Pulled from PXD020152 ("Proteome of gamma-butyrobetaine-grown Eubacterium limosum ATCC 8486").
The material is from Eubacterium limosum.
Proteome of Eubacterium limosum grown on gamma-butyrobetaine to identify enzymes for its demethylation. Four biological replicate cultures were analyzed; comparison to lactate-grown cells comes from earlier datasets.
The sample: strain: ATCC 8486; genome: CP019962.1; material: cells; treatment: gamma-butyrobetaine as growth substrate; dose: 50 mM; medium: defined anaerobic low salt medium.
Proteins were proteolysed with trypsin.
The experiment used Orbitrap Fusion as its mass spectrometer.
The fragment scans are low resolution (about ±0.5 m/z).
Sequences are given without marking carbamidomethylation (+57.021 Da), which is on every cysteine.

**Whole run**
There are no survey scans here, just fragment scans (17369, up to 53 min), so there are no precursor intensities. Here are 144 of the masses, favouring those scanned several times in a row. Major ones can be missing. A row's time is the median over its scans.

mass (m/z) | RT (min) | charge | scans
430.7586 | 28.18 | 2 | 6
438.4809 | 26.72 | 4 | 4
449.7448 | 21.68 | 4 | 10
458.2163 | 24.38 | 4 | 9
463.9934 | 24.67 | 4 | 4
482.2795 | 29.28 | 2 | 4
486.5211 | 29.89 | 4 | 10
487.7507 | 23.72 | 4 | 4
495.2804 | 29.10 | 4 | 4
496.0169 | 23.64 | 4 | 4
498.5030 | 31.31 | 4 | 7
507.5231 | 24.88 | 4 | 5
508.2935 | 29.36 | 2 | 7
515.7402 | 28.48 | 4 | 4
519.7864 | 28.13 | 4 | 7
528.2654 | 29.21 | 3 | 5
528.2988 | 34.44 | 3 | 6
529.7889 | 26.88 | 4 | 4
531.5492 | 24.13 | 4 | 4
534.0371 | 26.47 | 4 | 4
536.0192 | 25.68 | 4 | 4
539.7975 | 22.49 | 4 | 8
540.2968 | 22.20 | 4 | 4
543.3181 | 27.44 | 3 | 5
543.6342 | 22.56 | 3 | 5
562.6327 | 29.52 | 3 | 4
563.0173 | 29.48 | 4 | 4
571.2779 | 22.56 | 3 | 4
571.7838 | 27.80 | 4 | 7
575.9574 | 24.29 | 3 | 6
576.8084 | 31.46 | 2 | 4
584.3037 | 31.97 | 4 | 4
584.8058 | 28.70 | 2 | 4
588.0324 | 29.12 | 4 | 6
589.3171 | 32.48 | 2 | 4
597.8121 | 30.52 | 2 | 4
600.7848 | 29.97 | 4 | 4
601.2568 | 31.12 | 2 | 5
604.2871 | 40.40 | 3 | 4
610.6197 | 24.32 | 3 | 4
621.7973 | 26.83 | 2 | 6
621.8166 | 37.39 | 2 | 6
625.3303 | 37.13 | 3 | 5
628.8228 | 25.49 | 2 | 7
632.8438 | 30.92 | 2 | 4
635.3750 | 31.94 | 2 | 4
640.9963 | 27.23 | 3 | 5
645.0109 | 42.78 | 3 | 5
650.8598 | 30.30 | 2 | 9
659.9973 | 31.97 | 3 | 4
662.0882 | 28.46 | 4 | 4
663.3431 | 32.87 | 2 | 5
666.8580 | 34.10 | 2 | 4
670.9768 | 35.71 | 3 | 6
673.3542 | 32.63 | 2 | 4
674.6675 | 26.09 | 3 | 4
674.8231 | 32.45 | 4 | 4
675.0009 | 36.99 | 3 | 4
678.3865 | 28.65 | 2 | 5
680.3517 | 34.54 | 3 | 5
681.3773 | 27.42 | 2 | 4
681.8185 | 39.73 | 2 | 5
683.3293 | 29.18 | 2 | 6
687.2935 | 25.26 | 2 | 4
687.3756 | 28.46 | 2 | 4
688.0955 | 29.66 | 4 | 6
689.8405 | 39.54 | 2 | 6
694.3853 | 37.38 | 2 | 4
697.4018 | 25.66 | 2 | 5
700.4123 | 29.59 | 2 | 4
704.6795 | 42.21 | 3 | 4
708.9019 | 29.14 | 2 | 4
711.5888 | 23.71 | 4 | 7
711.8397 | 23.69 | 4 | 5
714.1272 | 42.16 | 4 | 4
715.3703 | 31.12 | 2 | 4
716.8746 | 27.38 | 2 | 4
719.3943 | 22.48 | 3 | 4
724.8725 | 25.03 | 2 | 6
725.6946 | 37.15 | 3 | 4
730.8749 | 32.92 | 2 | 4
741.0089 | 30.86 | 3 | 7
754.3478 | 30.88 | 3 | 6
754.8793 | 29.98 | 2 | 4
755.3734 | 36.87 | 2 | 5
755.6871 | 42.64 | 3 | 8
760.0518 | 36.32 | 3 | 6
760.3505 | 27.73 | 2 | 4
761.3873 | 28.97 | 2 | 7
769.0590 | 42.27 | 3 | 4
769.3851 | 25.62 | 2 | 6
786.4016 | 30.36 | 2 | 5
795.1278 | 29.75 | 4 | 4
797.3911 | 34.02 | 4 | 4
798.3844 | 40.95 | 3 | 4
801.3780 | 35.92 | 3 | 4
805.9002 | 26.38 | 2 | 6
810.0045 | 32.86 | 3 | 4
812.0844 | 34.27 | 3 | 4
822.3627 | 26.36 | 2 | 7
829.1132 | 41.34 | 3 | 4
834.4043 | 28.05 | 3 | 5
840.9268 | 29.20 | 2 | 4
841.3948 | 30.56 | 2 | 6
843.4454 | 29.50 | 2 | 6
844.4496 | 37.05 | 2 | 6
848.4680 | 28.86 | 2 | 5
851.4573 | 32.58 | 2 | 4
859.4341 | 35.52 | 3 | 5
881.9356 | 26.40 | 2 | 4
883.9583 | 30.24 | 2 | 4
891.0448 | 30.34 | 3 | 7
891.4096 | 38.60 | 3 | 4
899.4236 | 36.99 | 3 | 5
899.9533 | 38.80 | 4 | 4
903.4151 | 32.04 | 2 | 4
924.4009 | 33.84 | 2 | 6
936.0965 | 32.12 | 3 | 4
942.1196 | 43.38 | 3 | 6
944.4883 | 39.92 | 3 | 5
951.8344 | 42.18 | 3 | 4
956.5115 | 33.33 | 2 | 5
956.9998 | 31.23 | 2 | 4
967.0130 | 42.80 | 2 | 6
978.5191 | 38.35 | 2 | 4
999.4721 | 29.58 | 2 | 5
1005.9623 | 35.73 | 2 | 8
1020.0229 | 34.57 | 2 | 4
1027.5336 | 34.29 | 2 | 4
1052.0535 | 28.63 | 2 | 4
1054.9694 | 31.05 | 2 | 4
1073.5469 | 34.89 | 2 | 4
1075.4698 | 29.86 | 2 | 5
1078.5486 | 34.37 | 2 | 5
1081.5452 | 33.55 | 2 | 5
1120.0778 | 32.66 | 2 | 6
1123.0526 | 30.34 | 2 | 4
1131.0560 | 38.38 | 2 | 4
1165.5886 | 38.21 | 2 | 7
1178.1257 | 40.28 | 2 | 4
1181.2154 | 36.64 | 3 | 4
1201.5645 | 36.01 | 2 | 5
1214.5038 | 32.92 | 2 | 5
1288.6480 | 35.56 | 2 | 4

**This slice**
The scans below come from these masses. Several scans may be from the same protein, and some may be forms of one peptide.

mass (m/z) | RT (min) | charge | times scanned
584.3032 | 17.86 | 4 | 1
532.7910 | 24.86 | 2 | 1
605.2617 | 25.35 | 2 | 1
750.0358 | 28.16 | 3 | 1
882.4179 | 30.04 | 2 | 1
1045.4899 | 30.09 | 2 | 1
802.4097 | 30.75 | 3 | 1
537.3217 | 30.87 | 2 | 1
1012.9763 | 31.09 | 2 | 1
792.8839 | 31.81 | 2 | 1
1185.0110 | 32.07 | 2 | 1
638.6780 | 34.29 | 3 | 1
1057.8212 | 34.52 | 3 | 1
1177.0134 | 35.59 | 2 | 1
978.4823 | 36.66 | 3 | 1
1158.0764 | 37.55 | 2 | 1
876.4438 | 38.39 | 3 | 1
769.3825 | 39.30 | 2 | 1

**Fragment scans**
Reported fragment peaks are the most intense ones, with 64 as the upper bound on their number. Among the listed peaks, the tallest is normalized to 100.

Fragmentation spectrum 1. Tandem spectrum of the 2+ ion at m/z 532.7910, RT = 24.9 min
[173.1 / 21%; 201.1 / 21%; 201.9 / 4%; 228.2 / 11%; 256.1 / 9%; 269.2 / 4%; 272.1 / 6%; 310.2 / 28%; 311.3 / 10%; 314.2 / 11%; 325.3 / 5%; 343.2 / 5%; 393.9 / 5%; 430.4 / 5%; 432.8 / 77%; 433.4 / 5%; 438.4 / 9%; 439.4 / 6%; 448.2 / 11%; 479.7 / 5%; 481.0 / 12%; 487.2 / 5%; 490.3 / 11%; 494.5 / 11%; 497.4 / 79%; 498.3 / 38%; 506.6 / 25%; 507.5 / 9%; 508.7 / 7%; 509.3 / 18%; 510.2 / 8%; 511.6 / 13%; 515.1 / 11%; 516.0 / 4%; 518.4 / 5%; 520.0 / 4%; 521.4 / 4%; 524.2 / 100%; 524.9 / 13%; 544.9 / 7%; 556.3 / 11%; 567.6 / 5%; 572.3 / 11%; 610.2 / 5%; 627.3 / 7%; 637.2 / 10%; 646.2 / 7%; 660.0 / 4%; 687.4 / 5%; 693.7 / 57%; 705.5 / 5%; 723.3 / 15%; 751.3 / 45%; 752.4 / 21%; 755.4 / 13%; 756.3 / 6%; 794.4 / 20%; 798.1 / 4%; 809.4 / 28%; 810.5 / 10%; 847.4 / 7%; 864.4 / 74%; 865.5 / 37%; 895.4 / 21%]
Peak identities:
- 310.2: y2 +YK
- 438.4: y3 +Q
- 509.3: y4 +A
- 637.2: y5 +Q
- 751.3: y6 +N
- 864.4: y7 +L
- 432.8: y7^2+
- 201.1: b2 +SI
- 314.2: b3 +L
- 556.3: b5 +NQ
- 627.3: b6 +A
- 755.4: b7 +Q
- 847.4: y7-17
- 610.2: b6-17
- 173.1: a2
- 524.2: p-18^2+
- 510.2: y4 iso1
- 752.4: y6 iso1
- 756.3: b7 iso1
- 865.5: y7 iso1
Interpretation: SILNQAQYK
Reliability: 0.99

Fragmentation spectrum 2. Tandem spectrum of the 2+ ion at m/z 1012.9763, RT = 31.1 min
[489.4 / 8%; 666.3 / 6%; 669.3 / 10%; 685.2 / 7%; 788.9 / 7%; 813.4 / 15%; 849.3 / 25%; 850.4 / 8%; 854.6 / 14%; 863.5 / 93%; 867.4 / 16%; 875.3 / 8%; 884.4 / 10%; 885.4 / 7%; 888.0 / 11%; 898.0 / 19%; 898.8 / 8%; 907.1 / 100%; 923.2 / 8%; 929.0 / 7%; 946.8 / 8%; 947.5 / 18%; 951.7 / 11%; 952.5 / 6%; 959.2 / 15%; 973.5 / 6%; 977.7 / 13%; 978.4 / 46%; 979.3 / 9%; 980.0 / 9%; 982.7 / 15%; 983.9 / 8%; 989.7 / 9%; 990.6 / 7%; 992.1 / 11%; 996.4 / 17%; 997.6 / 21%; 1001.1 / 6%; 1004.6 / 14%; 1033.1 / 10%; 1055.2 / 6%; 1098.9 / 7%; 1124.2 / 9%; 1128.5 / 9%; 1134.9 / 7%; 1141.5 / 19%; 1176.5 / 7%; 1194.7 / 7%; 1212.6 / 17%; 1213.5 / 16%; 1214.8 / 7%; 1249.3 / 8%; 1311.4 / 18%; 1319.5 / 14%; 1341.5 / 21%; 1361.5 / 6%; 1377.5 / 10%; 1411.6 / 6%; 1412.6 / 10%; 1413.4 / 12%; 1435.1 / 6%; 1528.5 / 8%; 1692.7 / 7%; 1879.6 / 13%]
Peak identities:
- 849.3: y7
- 978.4: y8 +E
- 1141.5: y9 +Y
- 1212.6: y10 +A
- 1341.5: y11 +E
- 1412.6: y12 +A
- 863.5: y15^2+ +PTD
- 907.1: y16^2+ +S
- 813.4: b8
- 884.4: b9 +A
- 1176.5: b11 +YE
- 1377.5: b13 +SN
- 1692.7: b15 +WE
- 898.0: y16-18^2+
- 666.3: b7-18
- 850.4: y7 iso1
- 885.4: b9 iso1
- 979.3: y8 iso1
- 1213.5: y10 iso1
Interpretation: VISPTDAEAYESNWEVSK
Reliability: 0.99

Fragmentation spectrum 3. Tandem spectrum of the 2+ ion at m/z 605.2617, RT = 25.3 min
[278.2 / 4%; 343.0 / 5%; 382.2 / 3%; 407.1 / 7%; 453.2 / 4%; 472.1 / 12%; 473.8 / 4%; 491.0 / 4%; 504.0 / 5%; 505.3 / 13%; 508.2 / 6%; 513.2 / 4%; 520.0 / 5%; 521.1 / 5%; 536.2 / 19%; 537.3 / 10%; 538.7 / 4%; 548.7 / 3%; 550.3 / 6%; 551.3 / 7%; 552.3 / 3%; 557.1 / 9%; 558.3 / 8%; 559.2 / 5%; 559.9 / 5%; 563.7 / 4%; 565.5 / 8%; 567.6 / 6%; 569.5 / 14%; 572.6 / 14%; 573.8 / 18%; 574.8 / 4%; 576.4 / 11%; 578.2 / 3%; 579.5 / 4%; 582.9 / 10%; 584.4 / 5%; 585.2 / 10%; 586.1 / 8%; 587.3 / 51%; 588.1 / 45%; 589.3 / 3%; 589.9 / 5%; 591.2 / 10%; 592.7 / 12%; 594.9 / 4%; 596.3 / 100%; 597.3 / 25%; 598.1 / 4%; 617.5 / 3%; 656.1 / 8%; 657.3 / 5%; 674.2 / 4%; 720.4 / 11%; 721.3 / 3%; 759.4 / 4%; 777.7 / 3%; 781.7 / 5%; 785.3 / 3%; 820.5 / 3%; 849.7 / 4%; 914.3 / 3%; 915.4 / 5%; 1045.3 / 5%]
Peak identities:
- 278.2: y2 +MK
- 407.1: y3 +E
- 536.2: y4 +E
- 720.4: y6 +LA
- 505.3: y8^2+ +CE
- 674.2: b6
- 343.0: b3-18
- 472.1: b4-18
- 585.2: b5-18
- 656.1: b6-18
- 785.3: b7-18
- 914.3: b8-18
- 1045.3: b9-18
- 596.3: p-18^2+
- 721.3: y6 iso1
Interpretation: EACELAEEMK
Reliability: 0.99

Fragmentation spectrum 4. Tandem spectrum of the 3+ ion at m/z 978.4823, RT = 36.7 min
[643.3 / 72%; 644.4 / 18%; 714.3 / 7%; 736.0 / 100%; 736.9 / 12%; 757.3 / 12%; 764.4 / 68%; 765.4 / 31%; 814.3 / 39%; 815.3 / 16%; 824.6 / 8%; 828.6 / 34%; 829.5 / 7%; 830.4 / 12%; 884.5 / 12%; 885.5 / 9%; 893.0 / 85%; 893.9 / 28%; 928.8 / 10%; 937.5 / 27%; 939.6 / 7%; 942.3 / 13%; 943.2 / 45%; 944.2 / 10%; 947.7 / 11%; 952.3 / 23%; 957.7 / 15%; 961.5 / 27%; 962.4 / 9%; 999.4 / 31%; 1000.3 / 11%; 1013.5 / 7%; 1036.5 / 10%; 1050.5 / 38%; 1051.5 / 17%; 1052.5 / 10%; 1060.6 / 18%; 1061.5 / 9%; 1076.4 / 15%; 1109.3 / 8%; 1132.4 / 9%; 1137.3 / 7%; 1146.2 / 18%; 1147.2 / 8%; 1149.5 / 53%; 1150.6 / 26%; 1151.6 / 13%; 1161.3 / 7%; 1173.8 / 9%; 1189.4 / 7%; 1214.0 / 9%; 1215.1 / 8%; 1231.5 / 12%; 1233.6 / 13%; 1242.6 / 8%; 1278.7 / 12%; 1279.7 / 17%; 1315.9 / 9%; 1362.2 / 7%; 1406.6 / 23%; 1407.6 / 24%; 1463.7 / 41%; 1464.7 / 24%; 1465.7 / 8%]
Peak identities:
- 643.3: y5
- 757.3: y6 +N
- 814.3: y7 +G
- 961.5: y8 +F
- 1189.4: y10 +EV
- 736.0: y13^2+ +PPS
- 764.4: y14^2+ +G
- 828.6: y15^2+ +Q
- 893.0: y16^2+ +E
- 942.3: y17^2+ +V
- 999.4: y18^2+ +I
- 1109.3: y20^2+ +GY
- 1173.8: y21^2+ +E
- 1231.5: y22^2+ +D
- 1050.5: b9
- 1149.5: b10 +V
- 1278.7: b11 +E
- 1406.6: b12 +Q
- 1463.7: b13 +G
- 1146.2: b21^2+
- 1315.9: b24^2+ +PQN
- 1137.3: b21-18^2+
- 937.5: b8 or b17^2+
- 1060.6: y9 or b19^2+
- 644.4: y5 iso1
- 815.3: y7 iso1
- 962.4: y8 iso1
- 1051.5: b9 iso1
- 1150.6: b10 iso1
- 1407.6: b12 iso1
- 1464.7: b13 iso1
Interpretation: VIFIDEGYIVEQGPPSEVFGNPQNER
Reliability: 0.99

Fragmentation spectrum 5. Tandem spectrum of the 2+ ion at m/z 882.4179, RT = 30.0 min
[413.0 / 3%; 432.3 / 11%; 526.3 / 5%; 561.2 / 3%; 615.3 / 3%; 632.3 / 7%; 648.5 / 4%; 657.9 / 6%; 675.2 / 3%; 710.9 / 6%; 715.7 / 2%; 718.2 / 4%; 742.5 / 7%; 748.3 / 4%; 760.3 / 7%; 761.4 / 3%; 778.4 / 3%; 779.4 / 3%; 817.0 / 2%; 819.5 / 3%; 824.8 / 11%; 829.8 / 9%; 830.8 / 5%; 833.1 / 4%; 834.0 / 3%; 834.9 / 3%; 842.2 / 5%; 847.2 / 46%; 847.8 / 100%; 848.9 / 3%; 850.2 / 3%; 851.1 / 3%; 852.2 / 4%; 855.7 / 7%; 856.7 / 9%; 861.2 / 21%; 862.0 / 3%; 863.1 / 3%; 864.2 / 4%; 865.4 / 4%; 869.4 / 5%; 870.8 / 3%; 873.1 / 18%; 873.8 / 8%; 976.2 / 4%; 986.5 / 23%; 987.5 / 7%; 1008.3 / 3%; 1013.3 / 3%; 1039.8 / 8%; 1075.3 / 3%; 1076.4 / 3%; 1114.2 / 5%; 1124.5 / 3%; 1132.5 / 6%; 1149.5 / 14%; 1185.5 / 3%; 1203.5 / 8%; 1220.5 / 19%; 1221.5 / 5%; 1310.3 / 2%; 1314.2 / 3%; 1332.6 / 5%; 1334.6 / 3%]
Peak identities:
- 432.3: y3 +PCR
- 561.2: y4 +E
- 632.3: y5 +A
- 986.5: y9
- 1149.5: y10 +Y
- 1220.5: y11 +A
- 710.9: y13^2+ +SI
- 824.8: y15^2+ +DL
- 778.4: b7
- 1332.6: b13
- 526.3: b5-18
- 760.3: b7-18
- 1185.5: b12-18
- 987.5: y9 iso1
- 1221.5: y11 iso1
Interpretation: DDLSIAYTPGVAEPCR
Reliability: 0.99

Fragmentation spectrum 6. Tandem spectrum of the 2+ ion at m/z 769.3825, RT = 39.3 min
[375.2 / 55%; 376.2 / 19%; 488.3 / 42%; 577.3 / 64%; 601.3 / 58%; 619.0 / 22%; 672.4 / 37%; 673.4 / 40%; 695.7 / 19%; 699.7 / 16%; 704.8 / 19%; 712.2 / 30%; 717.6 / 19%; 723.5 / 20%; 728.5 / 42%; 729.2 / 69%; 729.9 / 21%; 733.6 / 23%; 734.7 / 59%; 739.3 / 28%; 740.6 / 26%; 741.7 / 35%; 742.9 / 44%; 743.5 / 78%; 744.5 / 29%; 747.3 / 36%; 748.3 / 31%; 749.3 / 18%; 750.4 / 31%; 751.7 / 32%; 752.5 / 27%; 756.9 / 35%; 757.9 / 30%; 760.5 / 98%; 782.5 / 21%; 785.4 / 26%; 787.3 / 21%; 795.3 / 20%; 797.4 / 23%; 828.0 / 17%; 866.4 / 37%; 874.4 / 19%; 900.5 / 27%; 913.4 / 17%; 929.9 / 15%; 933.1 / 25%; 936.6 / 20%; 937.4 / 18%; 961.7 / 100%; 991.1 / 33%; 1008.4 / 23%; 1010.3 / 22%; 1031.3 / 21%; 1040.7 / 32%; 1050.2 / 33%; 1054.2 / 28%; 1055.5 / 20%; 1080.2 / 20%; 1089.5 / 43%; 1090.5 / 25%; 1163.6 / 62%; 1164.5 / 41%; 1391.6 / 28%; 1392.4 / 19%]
Peak identities:
- 375.2: y3 +DIK
- 488.3: y4 +L
- 601.3: y5 +L
- 672.4: y6 +A
- 743.5: y7 +A
- 874.4: y8 +M
- 961.7: y9 +S
- 1089.5: y10 +Q
- 619.0: y11^2+ +F
- 577.3: b5
- 795.3: b7 +SM
- 866.4: b8 +A
- 1163.6: b11 +ALL
- 1391.6: b13 +DI
- 760.5: p-18^2+
- 376.2: y3 iso1
- 744.5: y7 iso1
- 1090.5: y10 iso1
- 1164.5: b11 iso1
- 1392.4: b13 iso1
Interpretation: DADFQSMAALLDIK
Reliability: 0.99

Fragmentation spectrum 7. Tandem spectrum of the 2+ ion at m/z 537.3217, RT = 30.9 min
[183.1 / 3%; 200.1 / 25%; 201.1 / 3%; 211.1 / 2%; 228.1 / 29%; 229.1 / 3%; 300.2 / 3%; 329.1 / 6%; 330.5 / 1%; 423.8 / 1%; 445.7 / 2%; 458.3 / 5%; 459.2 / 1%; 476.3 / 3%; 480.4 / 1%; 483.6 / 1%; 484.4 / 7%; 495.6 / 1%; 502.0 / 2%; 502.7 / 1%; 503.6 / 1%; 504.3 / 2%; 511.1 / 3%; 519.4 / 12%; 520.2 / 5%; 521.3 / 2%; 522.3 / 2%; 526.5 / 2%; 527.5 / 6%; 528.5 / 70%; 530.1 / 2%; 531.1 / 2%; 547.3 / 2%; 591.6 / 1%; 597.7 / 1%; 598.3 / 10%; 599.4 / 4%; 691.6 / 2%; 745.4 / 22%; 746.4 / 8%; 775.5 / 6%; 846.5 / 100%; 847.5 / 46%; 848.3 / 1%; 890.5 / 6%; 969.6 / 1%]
Peak identities:
- 598.3: y6
- 745.4: y7 +F
- 846.5: y8 +T
- 228.1: b2 +NI
- 329.1: b3 +T
- 476.3: b4 +F
- 458.3: b4-18
- 200.1: a2
- 528.5: p-18^2+
- 599.4: y6 iso1
- 746.4: y7 iso1
- 847.5: y8 iso1
Interpretation: NITFAPVALK
Reliability: 0.99

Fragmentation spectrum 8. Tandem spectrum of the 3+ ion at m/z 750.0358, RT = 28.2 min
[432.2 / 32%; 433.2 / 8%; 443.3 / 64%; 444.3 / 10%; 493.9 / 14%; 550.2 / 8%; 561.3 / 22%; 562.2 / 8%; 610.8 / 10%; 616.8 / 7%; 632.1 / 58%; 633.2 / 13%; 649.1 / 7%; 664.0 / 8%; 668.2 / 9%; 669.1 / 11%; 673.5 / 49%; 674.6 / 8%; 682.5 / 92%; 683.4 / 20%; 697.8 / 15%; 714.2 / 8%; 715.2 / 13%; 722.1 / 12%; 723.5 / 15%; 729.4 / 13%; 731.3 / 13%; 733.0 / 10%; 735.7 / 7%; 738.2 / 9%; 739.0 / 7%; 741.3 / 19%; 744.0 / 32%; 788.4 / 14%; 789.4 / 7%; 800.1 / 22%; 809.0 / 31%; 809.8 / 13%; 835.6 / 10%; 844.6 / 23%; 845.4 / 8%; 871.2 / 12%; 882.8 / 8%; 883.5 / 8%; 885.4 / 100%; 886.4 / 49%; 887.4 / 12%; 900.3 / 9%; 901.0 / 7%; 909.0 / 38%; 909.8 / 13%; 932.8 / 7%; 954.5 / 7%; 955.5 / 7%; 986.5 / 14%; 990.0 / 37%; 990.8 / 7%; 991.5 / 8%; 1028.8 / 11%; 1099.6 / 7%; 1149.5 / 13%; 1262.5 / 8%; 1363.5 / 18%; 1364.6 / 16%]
Compared with scan 5, the neutral mass is about 484.26 Da heavier. Shared peaks include scan 5's y3, y4, y9 and y10. Moved by the same mass: scan 5's b7 to 1262.5 (b11 here).
Peak identities:
- 432.2: y3 +PCR
- 561.3: y4 +E
- 731.3: y6 +VA
- 788.4: y7 +G
- 885.4: y8 +P
- 443.3: y8^2+
- 986.5: y9 +T
- 493.9: y9^2+
- 1149.5: y10 +Y
- 610.8: y11^2+ +A
- 882.8: y16^2+
- 715.2: b6
- 1099.6: b10
- 550.2: b10^2+
- 1262.5: b11 +Y
- 1363.5: b12 +T
- 682.5: b12^2+
- 809.0: b15^2+ +PGV
- 844.6: b16^2+ +A
- 909.0: b17^2+ +E
- 673.5: b12-18^2+
- 722.1: b13-18^2+
- 800.1: b15-18^2+
- 835.6: b16-18^2+
- 632.1: y5 or b11^2+
- 744.0: p-18^3+
- 433.2: y3 iso1
- 562.2: y4 iso1
- 789.4: y7 iso1
- 886.4: y8 iso1
- 1364.6: b12 iso1
Interpretation: LENKDDLSIAYTPGVAEPCR
Reliability: 0.99

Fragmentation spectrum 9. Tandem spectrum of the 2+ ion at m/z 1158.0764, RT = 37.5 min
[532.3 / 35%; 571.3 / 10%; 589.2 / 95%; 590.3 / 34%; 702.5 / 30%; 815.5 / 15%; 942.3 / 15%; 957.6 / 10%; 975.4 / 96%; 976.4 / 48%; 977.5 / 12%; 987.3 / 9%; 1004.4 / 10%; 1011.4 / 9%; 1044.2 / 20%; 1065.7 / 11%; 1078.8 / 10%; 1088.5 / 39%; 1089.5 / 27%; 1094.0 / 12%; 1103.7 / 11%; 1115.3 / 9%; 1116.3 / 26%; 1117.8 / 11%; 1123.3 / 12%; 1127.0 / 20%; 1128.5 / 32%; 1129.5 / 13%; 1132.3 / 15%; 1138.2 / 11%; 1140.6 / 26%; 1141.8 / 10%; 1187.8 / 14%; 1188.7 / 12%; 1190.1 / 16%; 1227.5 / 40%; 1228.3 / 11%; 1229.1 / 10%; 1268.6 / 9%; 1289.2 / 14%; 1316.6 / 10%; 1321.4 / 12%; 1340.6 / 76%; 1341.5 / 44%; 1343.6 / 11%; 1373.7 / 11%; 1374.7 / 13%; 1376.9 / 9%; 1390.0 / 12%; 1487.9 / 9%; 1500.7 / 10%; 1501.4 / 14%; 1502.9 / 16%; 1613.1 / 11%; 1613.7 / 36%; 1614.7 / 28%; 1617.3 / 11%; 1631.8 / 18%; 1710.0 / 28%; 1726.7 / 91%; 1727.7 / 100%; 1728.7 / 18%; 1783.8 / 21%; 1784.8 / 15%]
Peak identities:
- 532.3: y6
- 589.2: y7 +G
- 702.5: y8 +I
- 815.5: y9 +I
- 975.4: y10 +C
- 1088.5: y11 +I
- 1316.6: y13 +EV
- 1373.7: y14 +G
- 1631.8: y16 +EE
- 1044.2: y20^2+
- 942.3: b8
- 1128.5: b10 +GE
- 1227.5: b11 +V
- 1340.6: b12 +I
- 1500.7: b13 +C
- 1613.7: b14 +I
- 1783.8: b16 +IG
- 571.3: y7-18
- 590.3: y7 iso1
- 976.4: y10 iso1
- 1089.5: y11 iso1
- 1129.5: b10 iso1
- 1228.3: b11 iso1
- 1341.5: b12 iso1
- 1784.8: b16 iso1
Interpretation: DINLEVEEGEVICIIGPSGSGK
Reliability: 0.99

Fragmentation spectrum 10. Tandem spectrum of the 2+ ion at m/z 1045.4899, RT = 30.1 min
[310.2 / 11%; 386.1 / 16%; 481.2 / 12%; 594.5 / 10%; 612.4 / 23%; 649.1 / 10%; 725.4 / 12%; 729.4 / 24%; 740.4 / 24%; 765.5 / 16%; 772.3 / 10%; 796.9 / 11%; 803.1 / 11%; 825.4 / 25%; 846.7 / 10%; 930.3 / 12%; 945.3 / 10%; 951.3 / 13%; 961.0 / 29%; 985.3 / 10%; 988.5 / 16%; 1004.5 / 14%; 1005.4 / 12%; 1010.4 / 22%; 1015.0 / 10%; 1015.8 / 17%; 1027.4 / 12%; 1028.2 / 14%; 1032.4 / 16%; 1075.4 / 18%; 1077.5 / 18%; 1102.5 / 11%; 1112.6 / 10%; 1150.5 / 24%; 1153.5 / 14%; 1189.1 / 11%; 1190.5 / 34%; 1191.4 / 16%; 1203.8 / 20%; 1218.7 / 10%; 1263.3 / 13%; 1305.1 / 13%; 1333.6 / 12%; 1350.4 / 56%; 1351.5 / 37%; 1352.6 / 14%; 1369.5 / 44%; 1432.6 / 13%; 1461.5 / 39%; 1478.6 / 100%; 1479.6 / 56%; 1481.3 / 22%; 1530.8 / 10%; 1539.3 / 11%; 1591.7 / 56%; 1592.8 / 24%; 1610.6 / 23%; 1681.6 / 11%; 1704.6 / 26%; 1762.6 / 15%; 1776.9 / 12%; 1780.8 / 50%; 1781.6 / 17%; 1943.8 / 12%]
Peak identities:
- 310.2: y2 +YK
- 825.4: y7
- 988.5: y8 +Y
- 1075.4: y9 +S
- 1190.5: y10 +D
- 1350.4: y11 +C
- 1478.6: y12 +Q
- 1591.7: y13 +I
- 1704.6: y14 +L
- 386.1: b4
- 612.4: b6 +LI
- 740.4: b7 +Q
- 1102.5: b10 +CDS
- 1610.6: b14
- 1681.6: b15 +A
- 1780.8: b16 +V
- 1943.8: b17 +Y
- 1461.5: y12-17
- 481.2: b5-18
- 1191.4: y10 iso1
- 1351.5: y11 iso1
- 1479.6: y12 iso1
- 1592.8: y13 iso1
- 1781.6: b16 iso1
Interpretation: SQVALIQCDSYDTEAVYK
Reliability: 0.99

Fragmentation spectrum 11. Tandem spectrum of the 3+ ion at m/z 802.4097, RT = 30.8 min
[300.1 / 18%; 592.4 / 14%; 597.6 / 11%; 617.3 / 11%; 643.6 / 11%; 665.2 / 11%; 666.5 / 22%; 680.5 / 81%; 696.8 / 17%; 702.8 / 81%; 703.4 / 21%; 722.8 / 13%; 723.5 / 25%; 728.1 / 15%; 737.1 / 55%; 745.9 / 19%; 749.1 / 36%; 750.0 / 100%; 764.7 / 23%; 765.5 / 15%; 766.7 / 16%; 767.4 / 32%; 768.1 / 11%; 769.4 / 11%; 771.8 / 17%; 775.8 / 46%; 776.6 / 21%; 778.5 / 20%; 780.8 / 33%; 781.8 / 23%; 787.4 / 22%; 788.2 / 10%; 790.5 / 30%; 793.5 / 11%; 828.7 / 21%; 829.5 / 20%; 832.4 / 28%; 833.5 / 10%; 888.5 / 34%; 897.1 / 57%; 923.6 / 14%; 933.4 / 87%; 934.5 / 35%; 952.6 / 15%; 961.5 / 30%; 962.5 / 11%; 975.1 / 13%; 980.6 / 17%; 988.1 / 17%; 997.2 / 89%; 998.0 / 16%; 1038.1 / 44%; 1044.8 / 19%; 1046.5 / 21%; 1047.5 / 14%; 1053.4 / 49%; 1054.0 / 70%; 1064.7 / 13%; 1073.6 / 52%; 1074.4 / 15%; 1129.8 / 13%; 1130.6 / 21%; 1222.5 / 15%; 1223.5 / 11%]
Peak identities:
- 832.4: y8
- 933.4: y9 +T
- 1046.5: y10 +I
- 592.4: y11^2+ +H
- 828.7: y15^2+
- 897.1: y16^2+ +H
- 961.5: y17^2+ +E
- 997.2: y18^2+ +A
- 665.2: y18^3+
- 1053.4: y19^2+ +L
- 702.8: y19^3+
- 300.1: b2 +LW
- 1222.5: b10
- 680.5: b11^2+ +H
- 737.1: b12^2+ +I
- 787.4: b13^2+ +T
- 980.6: b17^2+
- 1038.1: b18^2+ +D
- 1073.6: b19^2+ +A
- 728.1: b12-18^2+
- 1064.7: b19-18^2+
- 833.5: y8 iso1
- 934.5: y9 iso1
- 1047.5: y10 iso1
- 1223.5: b10 iso1
Interpretation: LWLAEHTNQEHITGSLEDAIK
Reliability: 0.99

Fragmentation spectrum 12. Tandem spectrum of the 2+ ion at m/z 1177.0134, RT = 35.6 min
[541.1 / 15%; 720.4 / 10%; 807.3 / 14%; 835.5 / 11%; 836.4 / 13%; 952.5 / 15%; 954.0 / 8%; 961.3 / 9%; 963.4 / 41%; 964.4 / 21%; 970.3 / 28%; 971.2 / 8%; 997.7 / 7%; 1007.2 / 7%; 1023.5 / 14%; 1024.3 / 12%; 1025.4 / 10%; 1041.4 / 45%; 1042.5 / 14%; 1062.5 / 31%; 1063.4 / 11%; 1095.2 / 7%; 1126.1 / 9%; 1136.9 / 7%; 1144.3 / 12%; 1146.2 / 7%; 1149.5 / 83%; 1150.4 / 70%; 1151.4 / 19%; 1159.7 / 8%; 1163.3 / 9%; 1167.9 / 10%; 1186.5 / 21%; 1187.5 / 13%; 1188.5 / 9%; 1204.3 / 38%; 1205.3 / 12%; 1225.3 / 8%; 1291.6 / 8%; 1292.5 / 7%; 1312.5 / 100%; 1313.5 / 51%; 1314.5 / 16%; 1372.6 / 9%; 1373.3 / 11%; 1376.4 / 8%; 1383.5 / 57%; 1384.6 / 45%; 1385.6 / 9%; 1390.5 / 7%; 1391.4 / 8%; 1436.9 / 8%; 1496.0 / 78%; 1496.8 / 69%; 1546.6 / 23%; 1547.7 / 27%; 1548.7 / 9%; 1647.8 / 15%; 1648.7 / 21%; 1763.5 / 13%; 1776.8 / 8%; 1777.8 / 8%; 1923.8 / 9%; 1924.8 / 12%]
Peak identities:
- 720.4: y6
- 835.5: y7 +D
- 963.4: y8 +Q
- 1062.5: y9 +V
- 1149.5: y10 +S
- 1312.5: y11 +Y
- 1383.5: y12 +A
- 1546.6: y13 +Y
- 1647.8: y14 +T
- 1776.8: y15 +E
- 1923.8: y16 +F
- 807.3: b7
- 970.3: b8 +Y
- 1041.4: b9 +A
- 1204.3: b10 +Y
- 1291.6: b11 +S
- 1390.5: b12 +V
- 952.5: b8-18
- 1023.5: b9-18
- 1186.5: b10-18
- 1372.6: b12-18
- 1167.9: p-18^2+
- 964.4: y8 iso1
- 971.2: b8 iso1
- 1042.5: b9 iso1
- 1063.4: y9 iso1
- 1150.4: y10 iso1
- 1187.5: b10-18 iso1
- 1205.3: b10 iso1
- 1292.5: b11 iso1
- 1313.5: y11 iso1
- 1384.6: y12 iso1
- 1547.7: y13 iso1
- 1777.8: y15 iso1
- 1924.8: y16 iso1
Interpretation: DQADFETYAYSVQDEMIAEK
Reliability: 0.99

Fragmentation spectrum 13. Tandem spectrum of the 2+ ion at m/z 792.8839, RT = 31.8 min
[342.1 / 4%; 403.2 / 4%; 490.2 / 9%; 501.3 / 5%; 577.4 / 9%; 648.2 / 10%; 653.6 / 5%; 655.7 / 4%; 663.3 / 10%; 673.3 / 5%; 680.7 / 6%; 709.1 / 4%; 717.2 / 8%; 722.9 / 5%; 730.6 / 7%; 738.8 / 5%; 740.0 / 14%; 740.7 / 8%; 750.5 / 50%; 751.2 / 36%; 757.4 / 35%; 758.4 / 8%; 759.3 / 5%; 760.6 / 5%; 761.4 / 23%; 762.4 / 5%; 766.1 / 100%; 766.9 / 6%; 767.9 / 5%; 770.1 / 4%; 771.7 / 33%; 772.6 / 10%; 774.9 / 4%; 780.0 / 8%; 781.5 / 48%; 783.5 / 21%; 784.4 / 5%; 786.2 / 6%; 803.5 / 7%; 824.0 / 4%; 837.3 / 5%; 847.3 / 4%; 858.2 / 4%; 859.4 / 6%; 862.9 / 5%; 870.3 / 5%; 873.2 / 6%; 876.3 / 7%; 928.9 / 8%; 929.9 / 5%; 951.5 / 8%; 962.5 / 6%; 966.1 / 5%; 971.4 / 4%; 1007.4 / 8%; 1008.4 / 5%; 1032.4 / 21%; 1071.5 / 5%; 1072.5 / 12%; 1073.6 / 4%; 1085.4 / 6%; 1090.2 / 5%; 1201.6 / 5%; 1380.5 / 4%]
Peak identities:
- 403.2: y3 +DIR
- 490.2: y4 +S
- 577.4: y5 +S
- 648.2: y6 +A
- 761.4: y7 +I
- 876.3: y8 +D
- 1007.4: y9 +M
- 663.3: y12^2+ +TSE
- 709.1: b6
- 1008.4: b9 +DIA
- 783.5: p-18^2+
- 762.4: y7 iso1
Interpretation: LFTSEMDIASSDIR
Reliability: 0.90

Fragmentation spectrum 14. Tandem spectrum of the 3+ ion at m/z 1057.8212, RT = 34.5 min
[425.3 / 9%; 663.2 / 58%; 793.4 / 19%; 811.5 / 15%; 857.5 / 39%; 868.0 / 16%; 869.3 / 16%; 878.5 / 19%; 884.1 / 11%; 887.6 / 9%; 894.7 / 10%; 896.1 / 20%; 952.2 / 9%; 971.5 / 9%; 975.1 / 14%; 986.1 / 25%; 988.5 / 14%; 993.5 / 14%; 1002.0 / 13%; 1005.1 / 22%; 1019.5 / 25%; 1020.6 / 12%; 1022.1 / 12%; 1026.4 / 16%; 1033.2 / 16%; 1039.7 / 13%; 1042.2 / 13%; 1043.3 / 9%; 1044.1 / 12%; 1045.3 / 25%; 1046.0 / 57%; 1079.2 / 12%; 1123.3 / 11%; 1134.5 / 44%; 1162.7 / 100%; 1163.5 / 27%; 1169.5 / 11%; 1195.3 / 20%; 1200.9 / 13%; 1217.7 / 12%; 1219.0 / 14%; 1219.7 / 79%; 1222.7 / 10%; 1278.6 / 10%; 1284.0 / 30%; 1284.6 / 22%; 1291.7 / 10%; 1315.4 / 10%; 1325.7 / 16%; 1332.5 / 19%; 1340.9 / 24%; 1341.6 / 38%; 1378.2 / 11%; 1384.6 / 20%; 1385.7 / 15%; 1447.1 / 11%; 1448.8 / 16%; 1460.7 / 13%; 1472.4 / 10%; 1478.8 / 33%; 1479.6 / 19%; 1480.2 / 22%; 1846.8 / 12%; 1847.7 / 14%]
Peak identities:
- 663.2: y11^2+
- 988.5: y16^2+
- 1134.5: y18^2+ +YQ
- 1162.7: y19^2+ +G
- 1219.0: y20^2+ +I
- 1284.0: y21^2+ +E
- 894.7: y22^3+ +D
- 1384.6: y23^2+ +S
- 1478.8: y25^2+ +ST
- 1846.8: b16
- 1448.8: b25^2+
- 1341.6: y22^2+ or b12-17
- 1847.7: b16 iso1
Interpretation: LTSTSDEIGYQYIDFLPNDDHLNEDQK as its M+1 isotope
Reliability: 0.65
Runners-up: LTSTSDEIGYQYIDFLPNDDHLN(+0.98)EDQK (prob. 0.15); LTSTSDEIGYQYIDFLPN(+0.98)DDHLNEDQK (prob. 0.05); none of these (prob. 0.15)

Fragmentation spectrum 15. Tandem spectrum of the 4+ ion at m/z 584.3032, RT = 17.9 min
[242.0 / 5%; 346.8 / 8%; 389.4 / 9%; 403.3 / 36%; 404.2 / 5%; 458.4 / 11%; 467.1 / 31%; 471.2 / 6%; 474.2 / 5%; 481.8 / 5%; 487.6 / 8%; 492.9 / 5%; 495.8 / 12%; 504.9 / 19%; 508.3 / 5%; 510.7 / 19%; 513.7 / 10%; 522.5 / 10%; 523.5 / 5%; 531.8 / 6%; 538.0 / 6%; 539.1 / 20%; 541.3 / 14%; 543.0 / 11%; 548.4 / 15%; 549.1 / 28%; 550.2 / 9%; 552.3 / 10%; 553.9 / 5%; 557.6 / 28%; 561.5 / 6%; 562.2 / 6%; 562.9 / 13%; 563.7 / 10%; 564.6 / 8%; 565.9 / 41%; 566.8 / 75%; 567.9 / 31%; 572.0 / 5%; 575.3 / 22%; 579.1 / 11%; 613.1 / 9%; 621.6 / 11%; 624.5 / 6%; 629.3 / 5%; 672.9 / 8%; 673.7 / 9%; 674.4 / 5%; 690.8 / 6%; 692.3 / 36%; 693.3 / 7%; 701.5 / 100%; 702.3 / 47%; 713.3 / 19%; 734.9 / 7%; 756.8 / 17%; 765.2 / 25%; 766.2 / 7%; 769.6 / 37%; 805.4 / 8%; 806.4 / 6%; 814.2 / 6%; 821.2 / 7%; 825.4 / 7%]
Peak identities:
- 389.4: y6^2+
- 522.5: y8^2+ +EH
- 629.3: y10^2+ +VD
- 672.9: y11^2+ +S
- 701.5: y12^2+ +G
- 765.2: y13^2+ +Q
- 510.7: y13^3+
- 548.4: y14^3+ +L
- 508.3: b5
- 692.3: b7 +LA
- 346.8: b7^2+
- 805.4: b8 +L
- 403.3: b8^2+
- 467.1: b9^2+ +Q
- 495.8: b10^2+ +G
- 674.4: b7-18
- 693.3: b7 iso1
Interpretation: THIGVLALQGSVDEHLECLSR
Reliability: 0.99

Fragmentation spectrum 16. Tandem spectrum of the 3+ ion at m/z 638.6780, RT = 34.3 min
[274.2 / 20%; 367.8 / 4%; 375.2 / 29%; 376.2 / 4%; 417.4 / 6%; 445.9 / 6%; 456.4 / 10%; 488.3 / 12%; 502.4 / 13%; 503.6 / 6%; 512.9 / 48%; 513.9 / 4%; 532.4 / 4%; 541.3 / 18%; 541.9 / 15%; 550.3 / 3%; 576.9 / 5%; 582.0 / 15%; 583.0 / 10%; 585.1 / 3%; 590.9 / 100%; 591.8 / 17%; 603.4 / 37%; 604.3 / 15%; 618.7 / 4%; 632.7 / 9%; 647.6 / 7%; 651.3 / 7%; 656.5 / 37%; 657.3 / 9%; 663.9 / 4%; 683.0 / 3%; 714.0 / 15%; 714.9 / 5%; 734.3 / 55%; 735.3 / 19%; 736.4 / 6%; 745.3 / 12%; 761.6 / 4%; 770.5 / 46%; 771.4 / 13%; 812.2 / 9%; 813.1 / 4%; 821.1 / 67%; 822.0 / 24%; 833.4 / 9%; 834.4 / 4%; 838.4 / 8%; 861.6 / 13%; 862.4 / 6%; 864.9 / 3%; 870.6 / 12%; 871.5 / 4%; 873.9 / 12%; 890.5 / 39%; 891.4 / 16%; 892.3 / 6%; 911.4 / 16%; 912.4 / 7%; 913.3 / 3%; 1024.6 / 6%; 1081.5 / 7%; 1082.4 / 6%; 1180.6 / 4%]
Peak identities:
- 274.2: y2 +VR
- 375.2: y3 +T
- 488.3: y4 +I
- 603.4: y5 +D
- 734.3: y6 +M
- 367.8: y6^2+
- 833.4: y7 +V
- 417.4: y7^2+
- 890.5: y8 +G
- 445.9: y8^2+
- 502.4: y9^2+ +L
- 683.0: y12^2+ +TPY
- 550.3: b5
- 651.3: b6 +T
- 911.4: b8 +PY
- 456.4: b8^2+
- 1024.6: b9 +L
- 512.9: b9^2+
- 1081.5: b10 +G
- 541.3: b10^2+
- 1180.6: b11 +V
- 590.9: b11^2+
- 656.5: b12^2+ +M
- 714.0: b13^2+ +D
- 770.5: b14^2+ +I
- 821.1: b15^2+ +T
- 870.6: b16^2+ +V
- 582.0: b11-18^2+
- 812.2: b15-18^2+
- 861.6: b16-18^2+
- 376.2: y3 iso1
- 604.3: y5 iso1
- 735.3: y6 iso1
- 834.4: y7 iso1
- 891.4: y8 iso1
- 912.4: b8 iso1
- 1082.4: b10 iso1
Interpretation: HILGETPYLGVMDITVR
Reliability: 0.99

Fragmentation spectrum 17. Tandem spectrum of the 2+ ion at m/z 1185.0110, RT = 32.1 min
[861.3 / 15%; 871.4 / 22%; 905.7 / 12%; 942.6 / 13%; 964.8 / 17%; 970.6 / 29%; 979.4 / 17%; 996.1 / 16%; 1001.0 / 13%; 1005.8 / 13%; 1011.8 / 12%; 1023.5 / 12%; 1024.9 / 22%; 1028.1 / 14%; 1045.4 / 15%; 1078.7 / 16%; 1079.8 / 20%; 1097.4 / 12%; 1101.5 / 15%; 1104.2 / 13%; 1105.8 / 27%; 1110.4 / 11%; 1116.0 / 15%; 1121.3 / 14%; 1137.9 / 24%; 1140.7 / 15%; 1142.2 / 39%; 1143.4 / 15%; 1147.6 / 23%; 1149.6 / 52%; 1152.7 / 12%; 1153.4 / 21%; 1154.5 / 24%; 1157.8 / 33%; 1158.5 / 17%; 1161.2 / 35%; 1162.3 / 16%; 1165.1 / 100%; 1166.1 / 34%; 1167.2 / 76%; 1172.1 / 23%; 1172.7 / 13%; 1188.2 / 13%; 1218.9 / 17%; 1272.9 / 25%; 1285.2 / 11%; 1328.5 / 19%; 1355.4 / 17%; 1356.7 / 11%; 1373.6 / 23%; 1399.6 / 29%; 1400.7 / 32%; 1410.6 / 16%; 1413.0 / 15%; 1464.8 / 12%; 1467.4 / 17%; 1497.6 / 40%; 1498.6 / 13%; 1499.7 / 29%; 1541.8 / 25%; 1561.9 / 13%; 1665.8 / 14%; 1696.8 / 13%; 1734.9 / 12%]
Compared with scan 12, the neutral mass is about 16.00 Da heavier. Shifted by that mass: scan 12's y8 to 979.4, y11 to 1328.5, y12 to 1399.6.
Peak identities:
- 979.4: y8
- 1328.5: y11 +YSV
- 1399.6: y12 +A
- 1028.1: y17^2+
- 1373.6: b12-17
- 970.6: y16^2+ or b8
- 1400.7: y12 iso1
Interpretation: DQADFETYAYSVQDEM(+15.99)IAEK
Reliability: 0.90

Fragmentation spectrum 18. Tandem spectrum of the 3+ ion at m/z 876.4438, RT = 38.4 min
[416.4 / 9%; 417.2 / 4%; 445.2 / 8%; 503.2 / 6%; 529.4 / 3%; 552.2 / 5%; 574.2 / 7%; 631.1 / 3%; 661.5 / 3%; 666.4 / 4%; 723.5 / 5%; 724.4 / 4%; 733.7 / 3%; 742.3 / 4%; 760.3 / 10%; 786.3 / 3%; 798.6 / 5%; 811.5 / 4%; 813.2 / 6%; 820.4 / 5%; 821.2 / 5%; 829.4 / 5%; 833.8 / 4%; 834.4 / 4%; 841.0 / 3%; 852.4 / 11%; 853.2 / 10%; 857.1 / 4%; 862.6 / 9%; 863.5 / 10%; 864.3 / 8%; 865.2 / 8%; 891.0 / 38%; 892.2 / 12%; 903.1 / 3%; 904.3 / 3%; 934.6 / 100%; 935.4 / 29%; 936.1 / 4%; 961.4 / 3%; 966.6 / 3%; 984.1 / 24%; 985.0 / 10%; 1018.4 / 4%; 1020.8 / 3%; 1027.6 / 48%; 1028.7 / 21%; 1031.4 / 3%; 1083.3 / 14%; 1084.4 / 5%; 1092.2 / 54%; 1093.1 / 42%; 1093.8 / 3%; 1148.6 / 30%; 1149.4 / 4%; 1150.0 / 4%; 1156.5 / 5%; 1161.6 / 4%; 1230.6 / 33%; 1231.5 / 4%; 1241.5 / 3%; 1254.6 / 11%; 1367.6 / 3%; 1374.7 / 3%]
Peak identities:
- 416.4: y4
- 529.4: y5 +I
- 666.4: y6 +H
- 852.4: y8 +EG
- 1254.6: y11 +CEL
- 1367.6: y12 +L
- 833.8: y15^2+ +AEV
- 862.6: y16^2+ +G
- 891.0: y17^2+ +G
- 934.6: y18^2+ +S
- 984.1: y19^2+ +V
- 1027.6: y20^2+ +S
- 1092.2: y21^2+ +E
- 1148.6: y22^2+ +I
- 1230.6: y23^2+ +Y
- 445.2: b4
- 574.2: b5 +E
- 760.3: b7 +SV
- 961.4: b10 +SGG
- 1161.6: b12 +AE
- 742.3: b7-18
- 829.4: b8-18
Interpretation: APYIESVSGGAEVLCELEGHIVAAR
Reliability: 0.99

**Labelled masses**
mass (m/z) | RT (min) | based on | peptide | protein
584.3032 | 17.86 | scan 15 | THIGVLALQGSVDEHLECLSR | pdxT
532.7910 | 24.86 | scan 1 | SILNQAQYK | Uncharacterized protein (A0AAC9QUM9)
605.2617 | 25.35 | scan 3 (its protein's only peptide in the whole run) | EACELAEEMK | Ribonuclease Z (A0A6N3HJS7) (rests on one peptide)
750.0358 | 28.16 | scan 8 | LENKDDLSIAYTPGVAEPCR | NADP-dependent malic enzyme (A0ABT5UJE9)
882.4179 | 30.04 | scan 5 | DDLSIAYTPGVAEPCR | NADP-dependent malic enzyme (A0ABT5UJE9)
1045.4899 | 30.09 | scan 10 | SQVALIQCDSYDTEAVYK | Ferredoxin (A0ABT5ULI7)
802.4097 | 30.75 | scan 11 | LWLAEHTNQEHITGSLEDAIK | NADP-dependent malic enzyme (A0ABT5UJE9)
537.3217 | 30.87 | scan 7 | NITFAPVALK | Amino acid ABC transporter ATP-binding protein (A0ABT5UWH0)
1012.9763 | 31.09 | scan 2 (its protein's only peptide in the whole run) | VISPTDAEAYESNWEVSK | Trifunctional nucleotide phosphoesterase protein YfkN (A0AAC9QTY0) (rests on one peptide)
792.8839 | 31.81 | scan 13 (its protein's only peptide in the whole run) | LFTSEMDIASSDIR | nadD (rests on one peptide)
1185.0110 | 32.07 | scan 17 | DQADFETYAYSVQDEM(+15.99)IAEK | Uncharacterized protein (A0AAC9QUM9)
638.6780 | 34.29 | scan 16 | HILGETPYLGVMDITVR | pdxT
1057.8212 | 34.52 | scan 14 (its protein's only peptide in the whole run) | LTSTSDEIGYQYIDFLPNDDHLNEDQK as its M+1 isotope (uncertain) | Trimethylamine methyltransferase family protein (A0AAC9QRS6) (rests on one peptide)
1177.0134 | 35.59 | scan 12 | DQADFETYAYSVQDEMIAEK | Uncharacterized protein (A0AAC9QUM9)
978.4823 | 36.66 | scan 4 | VIFIDEGYIVEQGPPSEVFGNPQNER | Amino acid ABC transporter ATP-binding protein (A0ABT5UWH0)
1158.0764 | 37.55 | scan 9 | DINLEVEEGEVICIIGPSGSGK | Amino acid ABC transporter ATP-binding protein (A0ABT5UWH0)
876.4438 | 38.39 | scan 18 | APYIESVSGGAEVLCELEGHIVAAR | pdxT
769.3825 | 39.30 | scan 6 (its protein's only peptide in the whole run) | DADFQSMAALLDIK | Penicillin-binding protein (A0AAC9QWY6) (rests on one peptide)

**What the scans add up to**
- Scans 1, 12 and 17: 2 peptides of Uncharacterized protein (B2M23_11395, A0AAC9QUM9). These scans cover residues 42-50 and 59-78 of its 86 residues.
- Scans 4, 7 and 9: 3 peptides of Amino acid ABC transporter ATP-binding protein (PTZ04_20800, A0ABT5UWH0). These scans cover residues 21-42, 99-108 and 208-233 of its 242 residues.
- Scans 5, 8 and 11: 3 peptides of NADP-dependent malic enzyme (PTZ04_01990, A0ABT5UJE9). These scans cover residues 26-45 and 232-252 of its 387 residues.
- Scans 15, 16 and 18: 3 peptides of Pyridoxal 5'-phosphate synthase subunit PdxT (pdxT, A0ABT5UTQ0). These scans cover residues 9-29, 95-111 and 143-167 of its 211 residues.